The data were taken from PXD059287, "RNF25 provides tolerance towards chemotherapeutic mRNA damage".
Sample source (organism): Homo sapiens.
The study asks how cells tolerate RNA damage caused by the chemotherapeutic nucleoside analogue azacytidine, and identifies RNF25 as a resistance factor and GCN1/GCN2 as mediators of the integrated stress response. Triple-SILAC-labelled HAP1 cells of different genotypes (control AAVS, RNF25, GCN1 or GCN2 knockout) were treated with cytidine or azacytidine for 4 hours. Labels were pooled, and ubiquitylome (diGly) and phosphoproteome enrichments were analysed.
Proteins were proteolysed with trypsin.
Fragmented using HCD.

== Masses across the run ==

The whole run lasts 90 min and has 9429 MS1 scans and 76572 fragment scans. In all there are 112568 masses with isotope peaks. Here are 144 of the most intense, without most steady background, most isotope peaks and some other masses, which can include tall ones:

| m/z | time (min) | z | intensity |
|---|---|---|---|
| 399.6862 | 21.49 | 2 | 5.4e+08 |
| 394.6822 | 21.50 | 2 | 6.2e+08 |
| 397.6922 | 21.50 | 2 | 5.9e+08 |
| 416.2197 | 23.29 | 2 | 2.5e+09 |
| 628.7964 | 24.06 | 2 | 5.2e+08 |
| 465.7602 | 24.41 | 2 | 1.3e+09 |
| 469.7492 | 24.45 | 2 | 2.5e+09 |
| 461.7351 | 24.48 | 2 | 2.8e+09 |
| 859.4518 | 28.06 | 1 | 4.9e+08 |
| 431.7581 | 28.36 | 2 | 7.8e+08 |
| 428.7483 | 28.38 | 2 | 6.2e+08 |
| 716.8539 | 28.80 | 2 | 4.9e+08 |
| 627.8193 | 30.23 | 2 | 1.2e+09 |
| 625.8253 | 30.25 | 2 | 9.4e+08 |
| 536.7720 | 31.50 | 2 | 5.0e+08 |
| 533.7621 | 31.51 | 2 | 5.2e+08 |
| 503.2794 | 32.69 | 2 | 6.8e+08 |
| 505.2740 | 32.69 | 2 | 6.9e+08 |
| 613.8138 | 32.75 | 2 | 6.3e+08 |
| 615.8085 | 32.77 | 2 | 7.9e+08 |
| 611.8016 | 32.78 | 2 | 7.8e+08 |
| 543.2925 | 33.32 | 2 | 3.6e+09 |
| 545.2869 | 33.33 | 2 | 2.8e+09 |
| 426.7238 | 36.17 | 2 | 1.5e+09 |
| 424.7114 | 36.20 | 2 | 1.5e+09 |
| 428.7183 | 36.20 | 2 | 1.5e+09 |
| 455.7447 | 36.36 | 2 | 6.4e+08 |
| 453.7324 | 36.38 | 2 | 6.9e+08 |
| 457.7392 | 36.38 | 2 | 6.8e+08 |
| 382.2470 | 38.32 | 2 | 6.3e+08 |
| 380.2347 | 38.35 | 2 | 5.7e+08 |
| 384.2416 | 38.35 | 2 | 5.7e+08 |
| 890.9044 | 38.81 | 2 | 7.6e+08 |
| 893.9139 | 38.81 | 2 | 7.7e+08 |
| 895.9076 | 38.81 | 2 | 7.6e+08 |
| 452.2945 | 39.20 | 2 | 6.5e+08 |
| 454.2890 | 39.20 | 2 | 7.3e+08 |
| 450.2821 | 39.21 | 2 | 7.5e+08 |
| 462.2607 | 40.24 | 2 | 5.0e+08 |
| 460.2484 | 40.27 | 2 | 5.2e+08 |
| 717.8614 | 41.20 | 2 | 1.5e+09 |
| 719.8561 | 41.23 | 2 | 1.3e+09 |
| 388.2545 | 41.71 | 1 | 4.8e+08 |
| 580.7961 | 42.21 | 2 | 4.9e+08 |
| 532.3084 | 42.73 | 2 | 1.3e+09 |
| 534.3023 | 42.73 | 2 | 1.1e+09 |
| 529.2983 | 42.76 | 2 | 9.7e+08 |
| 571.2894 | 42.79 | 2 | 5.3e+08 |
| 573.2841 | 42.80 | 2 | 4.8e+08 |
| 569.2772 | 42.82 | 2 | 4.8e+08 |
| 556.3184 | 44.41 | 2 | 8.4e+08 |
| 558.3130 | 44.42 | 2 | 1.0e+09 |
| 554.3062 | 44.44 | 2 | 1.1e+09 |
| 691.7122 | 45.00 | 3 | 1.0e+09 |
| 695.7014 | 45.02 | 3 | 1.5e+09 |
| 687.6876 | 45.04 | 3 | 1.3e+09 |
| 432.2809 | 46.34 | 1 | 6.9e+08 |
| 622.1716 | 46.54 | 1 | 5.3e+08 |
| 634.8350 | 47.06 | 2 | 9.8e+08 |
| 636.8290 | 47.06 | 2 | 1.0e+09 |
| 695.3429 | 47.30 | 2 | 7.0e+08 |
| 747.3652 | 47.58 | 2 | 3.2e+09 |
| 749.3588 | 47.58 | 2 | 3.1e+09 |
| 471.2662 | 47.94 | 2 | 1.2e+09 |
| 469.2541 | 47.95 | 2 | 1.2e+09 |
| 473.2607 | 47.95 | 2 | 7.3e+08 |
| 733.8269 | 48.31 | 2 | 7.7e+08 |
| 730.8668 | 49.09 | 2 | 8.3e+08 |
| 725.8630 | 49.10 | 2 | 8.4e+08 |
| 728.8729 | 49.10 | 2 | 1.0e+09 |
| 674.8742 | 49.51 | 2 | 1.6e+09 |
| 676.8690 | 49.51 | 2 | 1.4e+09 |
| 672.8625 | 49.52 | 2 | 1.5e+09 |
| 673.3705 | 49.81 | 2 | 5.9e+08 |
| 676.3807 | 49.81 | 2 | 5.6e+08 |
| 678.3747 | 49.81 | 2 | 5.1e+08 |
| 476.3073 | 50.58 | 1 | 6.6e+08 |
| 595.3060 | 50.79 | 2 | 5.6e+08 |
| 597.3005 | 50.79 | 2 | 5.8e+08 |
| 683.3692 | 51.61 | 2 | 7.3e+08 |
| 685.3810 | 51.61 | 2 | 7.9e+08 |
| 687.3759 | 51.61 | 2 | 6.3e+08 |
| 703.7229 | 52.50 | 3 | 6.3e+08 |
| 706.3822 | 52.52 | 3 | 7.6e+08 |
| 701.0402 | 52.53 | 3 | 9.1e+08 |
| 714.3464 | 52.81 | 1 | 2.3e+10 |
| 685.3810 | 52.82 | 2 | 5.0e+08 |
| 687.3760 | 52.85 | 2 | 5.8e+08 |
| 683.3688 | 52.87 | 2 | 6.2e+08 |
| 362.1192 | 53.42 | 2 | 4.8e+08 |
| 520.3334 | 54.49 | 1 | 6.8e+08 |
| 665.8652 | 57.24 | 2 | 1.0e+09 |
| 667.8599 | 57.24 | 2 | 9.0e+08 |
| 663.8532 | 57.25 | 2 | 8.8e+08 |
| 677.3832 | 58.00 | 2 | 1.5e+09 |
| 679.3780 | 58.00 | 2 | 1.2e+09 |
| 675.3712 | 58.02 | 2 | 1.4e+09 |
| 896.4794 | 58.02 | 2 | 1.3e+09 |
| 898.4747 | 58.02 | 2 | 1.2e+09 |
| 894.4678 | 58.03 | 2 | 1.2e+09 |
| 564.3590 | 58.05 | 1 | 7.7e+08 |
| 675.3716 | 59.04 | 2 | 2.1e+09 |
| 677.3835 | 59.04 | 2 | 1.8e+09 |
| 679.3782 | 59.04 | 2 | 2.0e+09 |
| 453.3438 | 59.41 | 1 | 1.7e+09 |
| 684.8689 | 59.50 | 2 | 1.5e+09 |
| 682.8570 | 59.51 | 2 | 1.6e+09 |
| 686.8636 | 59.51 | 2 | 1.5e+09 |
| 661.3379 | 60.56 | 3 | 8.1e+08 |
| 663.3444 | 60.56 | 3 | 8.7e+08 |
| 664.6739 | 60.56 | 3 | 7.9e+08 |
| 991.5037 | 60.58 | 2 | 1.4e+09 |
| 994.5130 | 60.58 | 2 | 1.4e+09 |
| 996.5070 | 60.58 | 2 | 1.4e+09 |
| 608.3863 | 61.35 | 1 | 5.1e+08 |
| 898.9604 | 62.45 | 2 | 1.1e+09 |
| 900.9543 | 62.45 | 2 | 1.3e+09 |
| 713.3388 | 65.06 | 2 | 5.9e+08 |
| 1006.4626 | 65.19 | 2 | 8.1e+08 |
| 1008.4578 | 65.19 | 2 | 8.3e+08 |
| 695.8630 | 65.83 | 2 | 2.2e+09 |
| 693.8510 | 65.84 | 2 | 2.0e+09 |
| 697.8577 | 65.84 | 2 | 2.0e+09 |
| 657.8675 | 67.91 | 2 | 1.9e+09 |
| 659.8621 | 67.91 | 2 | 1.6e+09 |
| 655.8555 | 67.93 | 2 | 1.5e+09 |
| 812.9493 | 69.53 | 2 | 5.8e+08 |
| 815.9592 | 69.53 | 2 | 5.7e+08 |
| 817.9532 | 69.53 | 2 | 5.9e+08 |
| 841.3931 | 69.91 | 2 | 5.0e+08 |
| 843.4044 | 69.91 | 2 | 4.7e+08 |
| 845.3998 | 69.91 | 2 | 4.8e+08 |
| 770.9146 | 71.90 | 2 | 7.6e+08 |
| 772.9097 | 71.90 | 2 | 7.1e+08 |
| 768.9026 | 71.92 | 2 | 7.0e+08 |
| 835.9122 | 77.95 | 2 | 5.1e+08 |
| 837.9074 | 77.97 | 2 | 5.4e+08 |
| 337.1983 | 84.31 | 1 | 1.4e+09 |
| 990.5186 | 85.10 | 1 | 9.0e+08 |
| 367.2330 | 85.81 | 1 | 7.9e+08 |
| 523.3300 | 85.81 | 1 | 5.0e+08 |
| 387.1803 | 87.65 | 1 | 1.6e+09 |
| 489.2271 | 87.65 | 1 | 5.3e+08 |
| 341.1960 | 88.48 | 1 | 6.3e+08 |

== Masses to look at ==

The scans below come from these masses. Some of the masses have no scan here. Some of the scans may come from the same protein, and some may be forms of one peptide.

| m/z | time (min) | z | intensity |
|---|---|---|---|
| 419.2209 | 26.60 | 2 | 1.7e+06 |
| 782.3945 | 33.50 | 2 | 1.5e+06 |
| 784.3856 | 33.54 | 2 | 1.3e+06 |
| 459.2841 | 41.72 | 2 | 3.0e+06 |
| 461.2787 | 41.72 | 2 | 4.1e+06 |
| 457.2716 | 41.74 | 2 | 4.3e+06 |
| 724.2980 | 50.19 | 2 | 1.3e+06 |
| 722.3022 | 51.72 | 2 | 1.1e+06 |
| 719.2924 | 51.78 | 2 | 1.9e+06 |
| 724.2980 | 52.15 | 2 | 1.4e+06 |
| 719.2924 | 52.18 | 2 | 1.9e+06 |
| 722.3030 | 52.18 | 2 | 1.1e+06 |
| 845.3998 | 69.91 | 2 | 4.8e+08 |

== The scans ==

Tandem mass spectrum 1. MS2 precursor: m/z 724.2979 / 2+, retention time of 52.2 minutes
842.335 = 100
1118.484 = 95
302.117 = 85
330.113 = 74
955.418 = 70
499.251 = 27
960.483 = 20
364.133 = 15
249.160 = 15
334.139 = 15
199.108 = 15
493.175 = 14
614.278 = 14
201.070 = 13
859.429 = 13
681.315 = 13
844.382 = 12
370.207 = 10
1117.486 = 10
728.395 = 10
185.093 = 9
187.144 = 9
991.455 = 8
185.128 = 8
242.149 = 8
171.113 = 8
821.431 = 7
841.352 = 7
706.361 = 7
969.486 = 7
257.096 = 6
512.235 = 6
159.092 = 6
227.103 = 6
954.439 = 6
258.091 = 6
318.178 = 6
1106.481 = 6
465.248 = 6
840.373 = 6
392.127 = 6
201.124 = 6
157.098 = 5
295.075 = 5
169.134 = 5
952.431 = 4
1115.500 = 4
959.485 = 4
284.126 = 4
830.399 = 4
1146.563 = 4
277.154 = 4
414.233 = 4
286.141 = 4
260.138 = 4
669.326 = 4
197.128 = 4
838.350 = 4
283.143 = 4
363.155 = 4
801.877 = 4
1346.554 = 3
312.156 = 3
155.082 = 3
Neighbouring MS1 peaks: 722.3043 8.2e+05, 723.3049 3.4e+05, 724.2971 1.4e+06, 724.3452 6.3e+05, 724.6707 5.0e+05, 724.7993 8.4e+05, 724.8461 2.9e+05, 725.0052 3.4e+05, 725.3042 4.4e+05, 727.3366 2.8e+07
Identified fragments: 185.128 (y1); 242.149 (y2); 370.207 (y3); 499.251 (y4); 614.278 (y5); 842.335 (y6); 955.418 (y7); 1118.484 (y8); 330.113 (b2); 493.175 (b3); 302.117 (a2); 249.160 (int YI-CO); 277.154 (int YI); 364.133 (int C[+125.0477]Y-CO); 392.127 (int C[+125.0477]Y)
Candidate: TC[+125.0477]YIC[+125.0477]DEQGR[+10.0083]
Reliability: probable, 90%
Other candidates: none in contention

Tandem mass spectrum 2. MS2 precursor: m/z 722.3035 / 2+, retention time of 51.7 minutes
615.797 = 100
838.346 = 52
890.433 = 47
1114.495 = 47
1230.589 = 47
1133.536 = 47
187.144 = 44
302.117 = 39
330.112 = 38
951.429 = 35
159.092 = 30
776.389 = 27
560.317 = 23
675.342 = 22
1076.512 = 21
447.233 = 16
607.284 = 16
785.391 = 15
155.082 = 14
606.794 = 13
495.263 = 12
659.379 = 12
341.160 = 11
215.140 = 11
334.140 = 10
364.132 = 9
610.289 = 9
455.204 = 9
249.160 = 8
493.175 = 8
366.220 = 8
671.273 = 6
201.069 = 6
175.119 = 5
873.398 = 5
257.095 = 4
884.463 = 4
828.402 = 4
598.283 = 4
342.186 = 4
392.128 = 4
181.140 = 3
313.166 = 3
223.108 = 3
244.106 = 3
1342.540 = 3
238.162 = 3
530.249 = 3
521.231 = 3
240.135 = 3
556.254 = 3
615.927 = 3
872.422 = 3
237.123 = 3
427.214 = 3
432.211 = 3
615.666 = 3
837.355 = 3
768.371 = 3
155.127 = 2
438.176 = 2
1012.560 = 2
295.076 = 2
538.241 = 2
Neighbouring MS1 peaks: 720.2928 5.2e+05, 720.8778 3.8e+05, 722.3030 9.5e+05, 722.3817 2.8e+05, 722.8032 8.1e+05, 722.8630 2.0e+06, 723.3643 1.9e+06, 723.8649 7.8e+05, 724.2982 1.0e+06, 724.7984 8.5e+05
Against scan 1, this peptide measures about 3.99 Da lighter. Recurring here: that scan's b2 and b3. Shifted by that mass: that scan's y1 to 181.140, y2 to 238.162, y3 to 366.220, y4 to 495.263, y5 to 610.289.
Identified fragments: 181.140 (y1); 238.162 (y2); 366.220 (y3); 495.263 (y4); 610.289 (y5); 838.346 (y6); 951.429 (y7); 1114.495 (y8); 1342.540 (y9); 330.112 (b2); 493.175 (b3); 302.117 (a2)
Candidate: TC[+125.0477]YIC[+125.0477]DEQGR[+6.0201]
Reliability: probable, 90%
Other candidates: none in contention

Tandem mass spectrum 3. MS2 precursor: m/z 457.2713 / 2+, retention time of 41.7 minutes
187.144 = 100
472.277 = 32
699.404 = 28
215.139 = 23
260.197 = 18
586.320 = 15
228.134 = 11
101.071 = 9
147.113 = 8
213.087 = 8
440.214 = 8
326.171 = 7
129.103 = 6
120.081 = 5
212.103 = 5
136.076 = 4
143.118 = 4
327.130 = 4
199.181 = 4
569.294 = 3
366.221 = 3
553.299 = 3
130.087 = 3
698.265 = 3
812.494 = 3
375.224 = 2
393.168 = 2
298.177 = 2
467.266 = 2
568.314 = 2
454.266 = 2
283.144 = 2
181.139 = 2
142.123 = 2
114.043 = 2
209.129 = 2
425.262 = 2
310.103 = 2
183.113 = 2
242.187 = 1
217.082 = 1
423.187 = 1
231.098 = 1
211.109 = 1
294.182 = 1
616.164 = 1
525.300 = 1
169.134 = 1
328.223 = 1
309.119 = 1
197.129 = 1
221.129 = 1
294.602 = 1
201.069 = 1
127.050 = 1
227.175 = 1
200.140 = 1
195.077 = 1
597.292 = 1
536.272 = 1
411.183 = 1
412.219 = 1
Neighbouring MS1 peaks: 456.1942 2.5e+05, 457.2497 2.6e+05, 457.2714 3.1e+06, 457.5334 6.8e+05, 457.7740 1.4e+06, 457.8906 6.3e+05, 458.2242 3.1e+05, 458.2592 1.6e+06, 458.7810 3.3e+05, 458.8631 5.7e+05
Identified fragments: 147.113 (y1); 260.197 (y2); 375.224 (y3); 472.277 (y4); 586.320 (y5); 699.404 (y6); 812.494 (y7); 215.139 (b2); 328.223 (b3); 129.103 (y1-H2O); 130.087 (y1-NH3); 242.187 (y2-H2O); 454.266 (y4-H2O); 568.314 (y5-H2O); 569.294 (y5-NH3); 197.129 (b2-H2O); 187.144 (a2); 199.181 (int LI-CO); 200.140 (int IN-CO); 212.103 (int NP); 213.087 (int PD); 227.175 (int LI); 228.134 (int IN); 326.171 (int PDI); 327.130 (int NPD); 440.214 (int INPD)
Candidate: TLINPDIK
Reliability: confident, 99%
Other candidates: none in contention

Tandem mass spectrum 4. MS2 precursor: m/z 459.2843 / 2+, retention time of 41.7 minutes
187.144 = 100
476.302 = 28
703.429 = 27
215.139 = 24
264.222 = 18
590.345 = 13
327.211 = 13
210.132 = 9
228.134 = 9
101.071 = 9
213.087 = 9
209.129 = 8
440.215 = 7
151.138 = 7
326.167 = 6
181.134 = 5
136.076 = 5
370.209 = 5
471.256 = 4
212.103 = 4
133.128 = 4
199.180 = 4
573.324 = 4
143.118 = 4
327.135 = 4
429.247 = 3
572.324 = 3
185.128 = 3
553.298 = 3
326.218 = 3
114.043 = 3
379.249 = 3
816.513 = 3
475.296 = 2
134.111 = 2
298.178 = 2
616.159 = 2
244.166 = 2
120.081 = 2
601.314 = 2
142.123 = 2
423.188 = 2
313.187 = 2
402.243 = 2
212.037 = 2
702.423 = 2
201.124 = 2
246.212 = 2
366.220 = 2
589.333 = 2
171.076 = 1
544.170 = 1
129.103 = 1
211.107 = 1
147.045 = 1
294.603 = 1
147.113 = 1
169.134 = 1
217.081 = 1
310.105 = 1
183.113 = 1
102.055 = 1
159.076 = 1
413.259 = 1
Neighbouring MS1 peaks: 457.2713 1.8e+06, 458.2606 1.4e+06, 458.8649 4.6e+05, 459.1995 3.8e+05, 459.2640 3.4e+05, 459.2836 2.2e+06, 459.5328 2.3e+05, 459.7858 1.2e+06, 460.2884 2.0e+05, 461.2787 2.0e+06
Compared with scan 3, the neutral mass is about 4.03 Da heavier. Recurring here: that scan's b2. Shifted by that mass: that scan's y1 to 151.138, y2 to 264.222, y3 to 379.249, y4 to 476.302, y5 to 590.345.
Identified fragments: 151.138 (y1); 264.222 (y2); 379.249 (y3); 476.302 (y4); 590.345 (y5); 703.429 (y6); 816.513 (y7); 215.139 (b2); 133.128 (y1-H2O); 134.111 (y1-NH3); 246.212 (y2-H2O); 573.324 (y5-NH3); 187.144 (a2); 212.103 (int NP); 213.087 (int PD); 228.134 (int IN); 440.215 (int INPD)
Candidate: TLINPDIK[Label:2H(4)]
Reliability: confident, 99%
Other candidates: none in contention

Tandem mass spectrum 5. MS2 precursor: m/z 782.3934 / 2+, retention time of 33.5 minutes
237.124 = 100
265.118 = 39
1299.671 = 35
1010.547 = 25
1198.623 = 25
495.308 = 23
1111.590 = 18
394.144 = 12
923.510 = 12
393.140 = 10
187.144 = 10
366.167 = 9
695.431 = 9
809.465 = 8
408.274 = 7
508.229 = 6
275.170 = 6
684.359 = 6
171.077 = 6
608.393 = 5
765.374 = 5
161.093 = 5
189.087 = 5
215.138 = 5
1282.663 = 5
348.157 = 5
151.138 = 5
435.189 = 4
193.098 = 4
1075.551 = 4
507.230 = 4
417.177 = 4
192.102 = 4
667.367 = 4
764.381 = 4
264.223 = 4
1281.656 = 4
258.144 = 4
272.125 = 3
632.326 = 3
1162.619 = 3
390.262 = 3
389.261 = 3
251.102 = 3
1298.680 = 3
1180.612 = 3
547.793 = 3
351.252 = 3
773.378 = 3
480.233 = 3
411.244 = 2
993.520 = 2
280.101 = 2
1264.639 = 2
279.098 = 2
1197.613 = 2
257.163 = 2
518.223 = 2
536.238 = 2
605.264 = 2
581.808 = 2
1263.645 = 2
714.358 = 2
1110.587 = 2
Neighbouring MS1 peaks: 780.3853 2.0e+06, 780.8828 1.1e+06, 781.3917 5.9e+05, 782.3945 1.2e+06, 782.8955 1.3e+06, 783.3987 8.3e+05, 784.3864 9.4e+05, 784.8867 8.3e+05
Identified fragments: 151.138 (y1); 264.223 (y2); 351.252 (y3); 408.274 (y4); 495.308 (y5); 608.393 (y6); 695.431 (y7); 809.465 (y8); 923.510 (y9); 1010.547 (y10); 1111.590 (y11); 1198.623 (y12); 1299.671 (y13); 265.118 (b2); 366.167 (b3); 390.262 (y4-H2O); 993.520 (y10-NH3); 1180.612 (y12-H2O); 1281.656 (y13-H2O); 348.157 (b3-H2O); 435.189 (b4-H2O); 536.238 (b5-H2O); 237.124 (a2); 161.093 (int TS-CO); 171.077 (int TS-H2O); 189.087 (int TS); 258.144 (int ISG); 1282.663 (y13-H2O M+1)
Candidate: TYTSTSNNSISGSLK[Label:2H(4)]
Reliability: confident, 99%
Other candidates: none in contention

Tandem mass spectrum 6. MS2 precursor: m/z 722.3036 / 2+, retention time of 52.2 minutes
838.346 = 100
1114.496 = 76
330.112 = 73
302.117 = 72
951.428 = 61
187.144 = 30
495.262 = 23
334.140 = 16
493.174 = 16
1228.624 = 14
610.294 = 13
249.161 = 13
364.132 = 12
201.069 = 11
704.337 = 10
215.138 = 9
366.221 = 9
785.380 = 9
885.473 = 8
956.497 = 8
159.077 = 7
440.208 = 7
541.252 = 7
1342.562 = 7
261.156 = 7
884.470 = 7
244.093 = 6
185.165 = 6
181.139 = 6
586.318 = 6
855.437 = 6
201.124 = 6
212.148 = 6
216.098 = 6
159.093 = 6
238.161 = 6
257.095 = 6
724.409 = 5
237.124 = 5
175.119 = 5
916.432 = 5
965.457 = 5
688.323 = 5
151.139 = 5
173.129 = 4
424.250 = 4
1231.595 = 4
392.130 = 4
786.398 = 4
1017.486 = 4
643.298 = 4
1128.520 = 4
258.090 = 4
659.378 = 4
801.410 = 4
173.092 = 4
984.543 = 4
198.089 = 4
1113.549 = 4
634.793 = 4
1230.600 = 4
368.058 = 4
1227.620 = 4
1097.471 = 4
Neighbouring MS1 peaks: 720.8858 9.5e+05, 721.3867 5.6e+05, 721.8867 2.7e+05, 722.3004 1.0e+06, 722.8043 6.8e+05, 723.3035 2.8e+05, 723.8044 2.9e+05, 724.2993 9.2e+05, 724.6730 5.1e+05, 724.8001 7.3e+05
Same precursor as scan 2 and at about the same time. Shared peaks include that scan's y2, y3, y4, y5, y6, y7, y8 and y9.
Identified fragments: 181.139 (y1); 238.161 (y2); 366.221 (y3); 495.262 (y4); 610.294 (y5); 838.346 (y6); 951.428 (y7); 1114.496 (y8); 1342.562 (y9); 330.112 (b2); 493.174 (b3); 1097.471 (y8-NH3); 302.117 (a2); 364.132 (int C[+125.0477]Y-CO); 392.130 (int C[+125.0477]Y)
Candidate: TC[+125.0477]YIC[+125.0477]DEQGR[+6.0201]
Reliability: probable, 90%
Other candidates: none in contention

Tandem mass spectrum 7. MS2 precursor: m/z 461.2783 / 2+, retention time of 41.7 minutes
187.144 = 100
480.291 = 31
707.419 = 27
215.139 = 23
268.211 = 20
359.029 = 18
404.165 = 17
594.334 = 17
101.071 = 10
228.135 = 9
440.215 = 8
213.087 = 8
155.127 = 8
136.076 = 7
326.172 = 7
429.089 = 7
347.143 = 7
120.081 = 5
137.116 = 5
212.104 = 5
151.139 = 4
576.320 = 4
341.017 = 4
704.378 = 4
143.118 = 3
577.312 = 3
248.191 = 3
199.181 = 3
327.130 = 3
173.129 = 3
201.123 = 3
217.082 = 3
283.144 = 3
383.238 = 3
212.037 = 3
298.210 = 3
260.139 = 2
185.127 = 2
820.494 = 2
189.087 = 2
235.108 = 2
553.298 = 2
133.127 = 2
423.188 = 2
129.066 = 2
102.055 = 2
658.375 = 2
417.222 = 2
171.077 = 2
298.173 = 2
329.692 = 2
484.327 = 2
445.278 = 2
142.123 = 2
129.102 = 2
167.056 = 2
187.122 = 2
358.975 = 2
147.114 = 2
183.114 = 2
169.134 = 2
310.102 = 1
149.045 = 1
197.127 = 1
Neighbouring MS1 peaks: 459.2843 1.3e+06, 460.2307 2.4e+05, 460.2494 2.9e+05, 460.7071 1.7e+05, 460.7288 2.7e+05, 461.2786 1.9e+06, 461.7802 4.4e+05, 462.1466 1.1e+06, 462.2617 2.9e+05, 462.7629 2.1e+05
Compared with scan 3, this peptide measures about 8.01 Da heavier. Recurring here: scan 3's b2. Shifted by that mass: that scan's y1 to 155.127, y2 to 268.211, y3 to 383.238, y4 to 480.291, y5 to 594.334.
Identified fragments: 155.127 (y1); 268.211 (y2); 383.238 (y3); 480.291 (y4); 594.334 (y5); 707.419 (y6); 215.139 (b2); 137.116 (y1-H2O); 576.320 (y5-H2O); 577.312 (y5-NH3); 197.127 (b2-H2O); 187.144 (a2); 212.104 (int NP); 213.087 (int PD); 228.135 (int IN); 326.172 (int PDI); 327.130 (int NPD); 440.215 (int INPD)
Candidate: TLINPDIK[Label:13C(6)15N(2)]
Reliability: confident, 99%
Other candidates: none in contention

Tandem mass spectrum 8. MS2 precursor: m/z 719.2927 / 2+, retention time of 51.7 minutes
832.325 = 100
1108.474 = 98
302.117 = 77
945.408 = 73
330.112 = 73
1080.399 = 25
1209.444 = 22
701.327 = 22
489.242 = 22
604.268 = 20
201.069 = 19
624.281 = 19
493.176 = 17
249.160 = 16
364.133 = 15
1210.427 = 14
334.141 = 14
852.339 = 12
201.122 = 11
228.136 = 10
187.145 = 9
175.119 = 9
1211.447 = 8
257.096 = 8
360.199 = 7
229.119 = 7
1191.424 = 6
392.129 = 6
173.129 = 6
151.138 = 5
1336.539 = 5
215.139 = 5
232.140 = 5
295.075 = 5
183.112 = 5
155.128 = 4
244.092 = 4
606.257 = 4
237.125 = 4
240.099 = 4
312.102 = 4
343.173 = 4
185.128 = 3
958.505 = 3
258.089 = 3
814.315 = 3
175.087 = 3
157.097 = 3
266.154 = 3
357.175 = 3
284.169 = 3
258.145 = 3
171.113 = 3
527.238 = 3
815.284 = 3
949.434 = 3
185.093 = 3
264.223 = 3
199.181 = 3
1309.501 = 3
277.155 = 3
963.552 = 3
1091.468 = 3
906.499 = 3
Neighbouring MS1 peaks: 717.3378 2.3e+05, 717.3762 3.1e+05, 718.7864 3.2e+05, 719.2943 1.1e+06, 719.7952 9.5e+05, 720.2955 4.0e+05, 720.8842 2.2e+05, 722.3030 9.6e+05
Relative to scan 2, this peptide measures about 6.02 Da lighter. Shared peaks include scan 2's b2 and b3. Moved by the same mass: that scan's y1 to 175.119, y2 to 232.140, y3 to 360.199, y4 to 489.242, y5 to 604.268.
Identified fragments: 175.119 (y1); 232.140 (y2); 360.199 (y3); 489.242 (y4); 604.268 (y5); 832.325 (y6); 945.408 (y7); 1108.474 (y8); 1336.539 (y9); 330.112 (b2); 493.176 (b3); 606.257 (b4); 343.173 (y3-NH3); 814.315 (y6-H2O); 312.102 (b2-H2O); 302.117 (a2); 249.160 (int YI-CO); 277.155 (int YI); 364.133 (int C[+125.0477]Y-CO); 392.129 (int C[+125.0477]Y)
Candidate: TC[+125.0477]YIC[+125.0477]DEQGR
Reliability: probable, 90%
Other candidates: none in contention

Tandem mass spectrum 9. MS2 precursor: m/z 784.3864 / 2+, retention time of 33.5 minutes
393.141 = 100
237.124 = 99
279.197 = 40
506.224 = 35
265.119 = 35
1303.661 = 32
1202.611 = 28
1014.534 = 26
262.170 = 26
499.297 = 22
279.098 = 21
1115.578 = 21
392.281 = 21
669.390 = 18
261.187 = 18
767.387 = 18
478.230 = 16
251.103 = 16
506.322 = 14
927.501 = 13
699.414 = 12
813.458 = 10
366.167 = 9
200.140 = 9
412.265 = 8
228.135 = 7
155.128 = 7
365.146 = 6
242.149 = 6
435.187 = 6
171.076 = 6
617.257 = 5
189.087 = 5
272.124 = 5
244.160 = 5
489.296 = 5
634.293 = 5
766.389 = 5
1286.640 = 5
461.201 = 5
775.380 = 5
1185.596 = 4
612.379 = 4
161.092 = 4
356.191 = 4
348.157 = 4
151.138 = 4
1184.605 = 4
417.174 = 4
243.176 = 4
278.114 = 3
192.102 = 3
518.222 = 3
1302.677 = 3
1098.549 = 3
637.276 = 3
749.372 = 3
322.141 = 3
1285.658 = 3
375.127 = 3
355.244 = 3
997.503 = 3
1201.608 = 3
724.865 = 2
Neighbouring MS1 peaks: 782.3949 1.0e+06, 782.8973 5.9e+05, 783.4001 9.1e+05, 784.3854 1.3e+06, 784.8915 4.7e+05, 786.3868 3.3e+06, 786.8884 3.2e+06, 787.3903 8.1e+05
Compared with scan 5, this peptide measures about 3.99 Da heavier. Shared peaks include scan 5's b2 and b3. Shifted by that mass: that scan's y1 to 155.128, y3 to 355.244, y4 to 412.265, y5 to 499.297, y6 to 612.379.
Identified fragments: 155.128 (y1); 355.244 (y3); 412.265 (y4); 499.297 (y5); 612.379 (y6); 699.414 (y7); 813.458 (y8); 927.501 (y9); 1014.534 (y10); 1115.578 (y11); 1202.611 (y12); 1303.661 (y13); 265.119 (b2); 366.167 (b3); 997.503 (y10-NH3); 1098.549 (y11-NH3); 1184.605 (y12-H2O); 1185.596 (y12-NH3); 1285.658 (y13-H2O); 1286.640 (y13-NH3); 724.865 (y14-H2O++); 348.157 (b3-H2O); 435.187 (b4-H2O); 237.124 (a2); 775.380 (precursor-H2O++); 161.092 (int TS-CO); 171.076 (int TS-H2O); 189.087 (int TS); 417.174 (int TSNN)
Candidate: TYTSTSNNSISGSLK[Label:13C(6)15N(2)]
Reliability: confident, 99%
Other candidates: none in contention

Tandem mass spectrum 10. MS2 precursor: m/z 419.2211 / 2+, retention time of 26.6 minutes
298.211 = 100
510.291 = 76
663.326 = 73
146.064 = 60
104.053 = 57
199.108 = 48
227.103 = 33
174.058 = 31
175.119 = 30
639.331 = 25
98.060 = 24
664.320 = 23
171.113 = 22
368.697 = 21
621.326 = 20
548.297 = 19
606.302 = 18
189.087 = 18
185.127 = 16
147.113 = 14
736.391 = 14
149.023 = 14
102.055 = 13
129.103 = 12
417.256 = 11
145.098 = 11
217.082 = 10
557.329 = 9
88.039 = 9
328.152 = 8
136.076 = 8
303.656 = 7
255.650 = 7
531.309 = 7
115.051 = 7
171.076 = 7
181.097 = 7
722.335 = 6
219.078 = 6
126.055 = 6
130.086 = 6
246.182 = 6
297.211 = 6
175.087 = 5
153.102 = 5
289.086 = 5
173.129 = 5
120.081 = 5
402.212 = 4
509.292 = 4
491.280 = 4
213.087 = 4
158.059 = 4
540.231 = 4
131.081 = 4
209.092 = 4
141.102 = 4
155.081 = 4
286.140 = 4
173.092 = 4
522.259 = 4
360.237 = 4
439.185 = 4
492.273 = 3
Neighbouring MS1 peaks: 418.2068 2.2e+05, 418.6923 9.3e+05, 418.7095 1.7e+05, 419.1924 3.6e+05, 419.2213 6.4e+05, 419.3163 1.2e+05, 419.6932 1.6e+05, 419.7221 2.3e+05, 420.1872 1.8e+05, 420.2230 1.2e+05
Identified fragments: 185.127 (y1); 298.211 (y2); 510.291 (y4); 255.650 (y4++); 639.331 (y5); 736.391 (y6); 368.697 (y6++); 199.108 (b2); 328.152 (b3); 540.231 (b5); 621.326 (y5-H2O); 181.097 (b2-H2O); 171.113 (a2); 439.185 (int PEPD); 88.039 (immonium D); 102.055 (immonium E)
Candidate: TPEPDIR[Label:13C(6)15N(4)]
Reliability: confident, 98%
Other candidates: none in contention

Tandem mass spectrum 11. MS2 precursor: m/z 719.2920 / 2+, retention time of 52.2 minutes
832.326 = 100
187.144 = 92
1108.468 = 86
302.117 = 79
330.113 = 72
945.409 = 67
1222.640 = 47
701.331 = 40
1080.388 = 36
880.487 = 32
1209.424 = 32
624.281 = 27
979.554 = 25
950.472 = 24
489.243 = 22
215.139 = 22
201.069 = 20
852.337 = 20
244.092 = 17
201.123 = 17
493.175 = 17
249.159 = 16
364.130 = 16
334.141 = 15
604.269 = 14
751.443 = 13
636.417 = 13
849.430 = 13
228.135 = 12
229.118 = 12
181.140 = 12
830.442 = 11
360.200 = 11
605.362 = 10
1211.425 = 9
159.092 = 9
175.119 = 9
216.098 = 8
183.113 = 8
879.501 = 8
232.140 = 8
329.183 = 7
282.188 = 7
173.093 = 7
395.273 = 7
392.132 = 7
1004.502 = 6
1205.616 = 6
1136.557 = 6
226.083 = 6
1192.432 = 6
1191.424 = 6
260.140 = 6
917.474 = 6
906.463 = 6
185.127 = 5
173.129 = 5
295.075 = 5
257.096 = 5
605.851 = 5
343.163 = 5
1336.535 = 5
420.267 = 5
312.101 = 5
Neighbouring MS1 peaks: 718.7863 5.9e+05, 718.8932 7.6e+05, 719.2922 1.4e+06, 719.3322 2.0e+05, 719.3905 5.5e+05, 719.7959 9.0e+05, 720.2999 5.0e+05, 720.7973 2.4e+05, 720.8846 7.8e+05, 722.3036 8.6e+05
Same precursor as scan 8 and at about the same time. Recurring here: that scan's y2, y3, y4, y5, y6, y7, y8 and y9.
Identified fragments: 175.119 (y1); 232.140 (y2); 360.200 (y3); 489.243 (y4); 604.269 (y5); 832.326 (y6); 945.409 (y7); 1108.468 (y8); 1336.535 (y9); 330.113 (b2); 493.175 (b3); 312.101 (b2-H2O); 302.117 (a2)
Candidate: TC[+125.0477]YIC[+125.0477]DEQGR
Reliability: probable, 90%
Other candidates: none in contention

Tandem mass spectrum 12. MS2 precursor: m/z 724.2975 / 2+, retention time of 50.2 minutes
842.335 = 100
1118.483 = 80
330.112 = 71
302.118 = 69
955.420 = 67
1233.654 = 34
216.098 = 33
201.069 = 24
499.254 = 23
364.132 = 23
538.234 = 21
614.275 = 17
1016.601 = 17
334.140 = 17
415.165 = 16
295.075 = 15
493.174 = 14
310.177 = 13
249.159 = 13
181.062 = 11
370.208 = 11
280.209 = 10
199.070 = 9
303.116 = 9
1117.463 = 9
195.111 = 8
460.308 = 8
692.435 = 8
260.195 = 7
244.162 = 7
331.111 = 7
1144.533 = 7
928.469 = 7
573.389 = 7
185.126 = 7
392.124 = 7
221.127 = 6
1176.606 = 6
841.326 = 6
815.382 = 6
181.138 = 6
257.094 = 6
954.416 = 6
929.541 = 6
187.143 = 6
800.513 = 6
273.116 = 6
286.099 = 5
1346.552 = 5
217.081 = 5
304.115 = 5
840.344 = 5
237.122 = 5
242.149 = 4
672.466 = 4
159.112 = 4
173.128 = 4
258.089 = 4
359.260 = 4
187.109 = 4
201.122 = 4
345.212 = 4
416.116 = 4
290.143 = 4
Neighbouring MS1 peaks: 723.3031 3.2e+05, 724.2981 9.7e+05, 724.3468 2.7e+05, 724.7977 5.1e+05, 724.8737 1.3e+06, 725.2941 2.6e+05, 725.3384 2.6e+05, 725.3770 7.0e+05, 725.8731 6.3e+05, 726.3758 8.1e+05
The same precursor as scan 1, but 2 min earlier. Shared peaks include scan 1's y1, y2, y3, y4, y5, y6, y7 and y8.
Identified fragments: 185.126 (y1); 242.149 (y2); 370.208 (y3); 499.254 (y4); 614.275 (y5); 842.335 (y6); 955.420 (y7); 1118.483 (y8); 1346.552 (y9); 330.112 (b2); 493.174 (b3); 302.118 (a2)
Candidate: TC[+125.0477]YIC[+125.0477]DEQGR[+10.0083]
Reliability: probable, 90%
Other candidates: none in contention

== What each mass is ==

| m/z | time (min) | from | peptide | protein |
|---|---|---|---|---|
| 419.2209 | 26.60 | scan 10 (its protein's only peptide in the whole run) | TPEPDIR[Label:13C(6)15N(4)] | ADIPOR2 (rests on one peptide) |
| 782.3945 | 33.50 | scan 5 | TYTSTSNNSISGSLK[Label:2H(4)] | MLLT10 |
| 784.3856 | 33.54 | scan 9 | TYTSTSNNSISGSLK[Label:13C(6)15N(2)] | MLLT10 |
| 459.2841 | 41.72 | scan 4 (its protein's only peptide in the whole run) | TLINPDIK[Label:2H(4)] | CLK1 (rests on one peptide) |
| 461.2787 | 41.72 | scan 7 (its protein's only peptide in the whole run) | TLINPDIK[Label:13C(6)15N(2)] | CLK1 (rests on one peptide) |
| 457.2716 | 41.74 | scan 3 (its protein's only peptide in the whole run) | TLINPDIK | CLK1 (rests on one peptide) |
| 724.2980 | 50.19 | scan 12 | TC[+125.0477]YIC[+125.0477]DEQGR[+10.0083] | MLLT10 |
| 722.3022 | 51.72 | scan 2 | TC[+125.0477]YIC[+125.0477]DEQGR[+6.0201] | MLLT10 |
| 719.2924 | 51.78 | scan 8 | TC[+125.0477]YIC[+125.0477]DEQGR | MLLT10 |
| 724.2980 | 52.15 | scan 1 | TC[+125.0477]YIC[+125.0477]DEQGR[+10.0083] | MLLT10 |
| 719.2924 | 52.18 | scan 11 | TC[+125.0477]YIC[+125.0477]DEQGR | MLLT10 |
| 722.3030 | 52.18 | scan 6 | TC[+125.0477]YIC[+125.0477]DEQGR[+6.0201] | MLLT10 |
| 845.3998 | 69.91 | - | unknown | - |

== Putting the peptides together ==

- Scans 1, 2, 5, 6, 8, 9, 11 and 12: 2 peptides of Protein AF-10 (MLLT10, P55197). These scans cover residues 136-145 and 266-280 of its 1068 residues.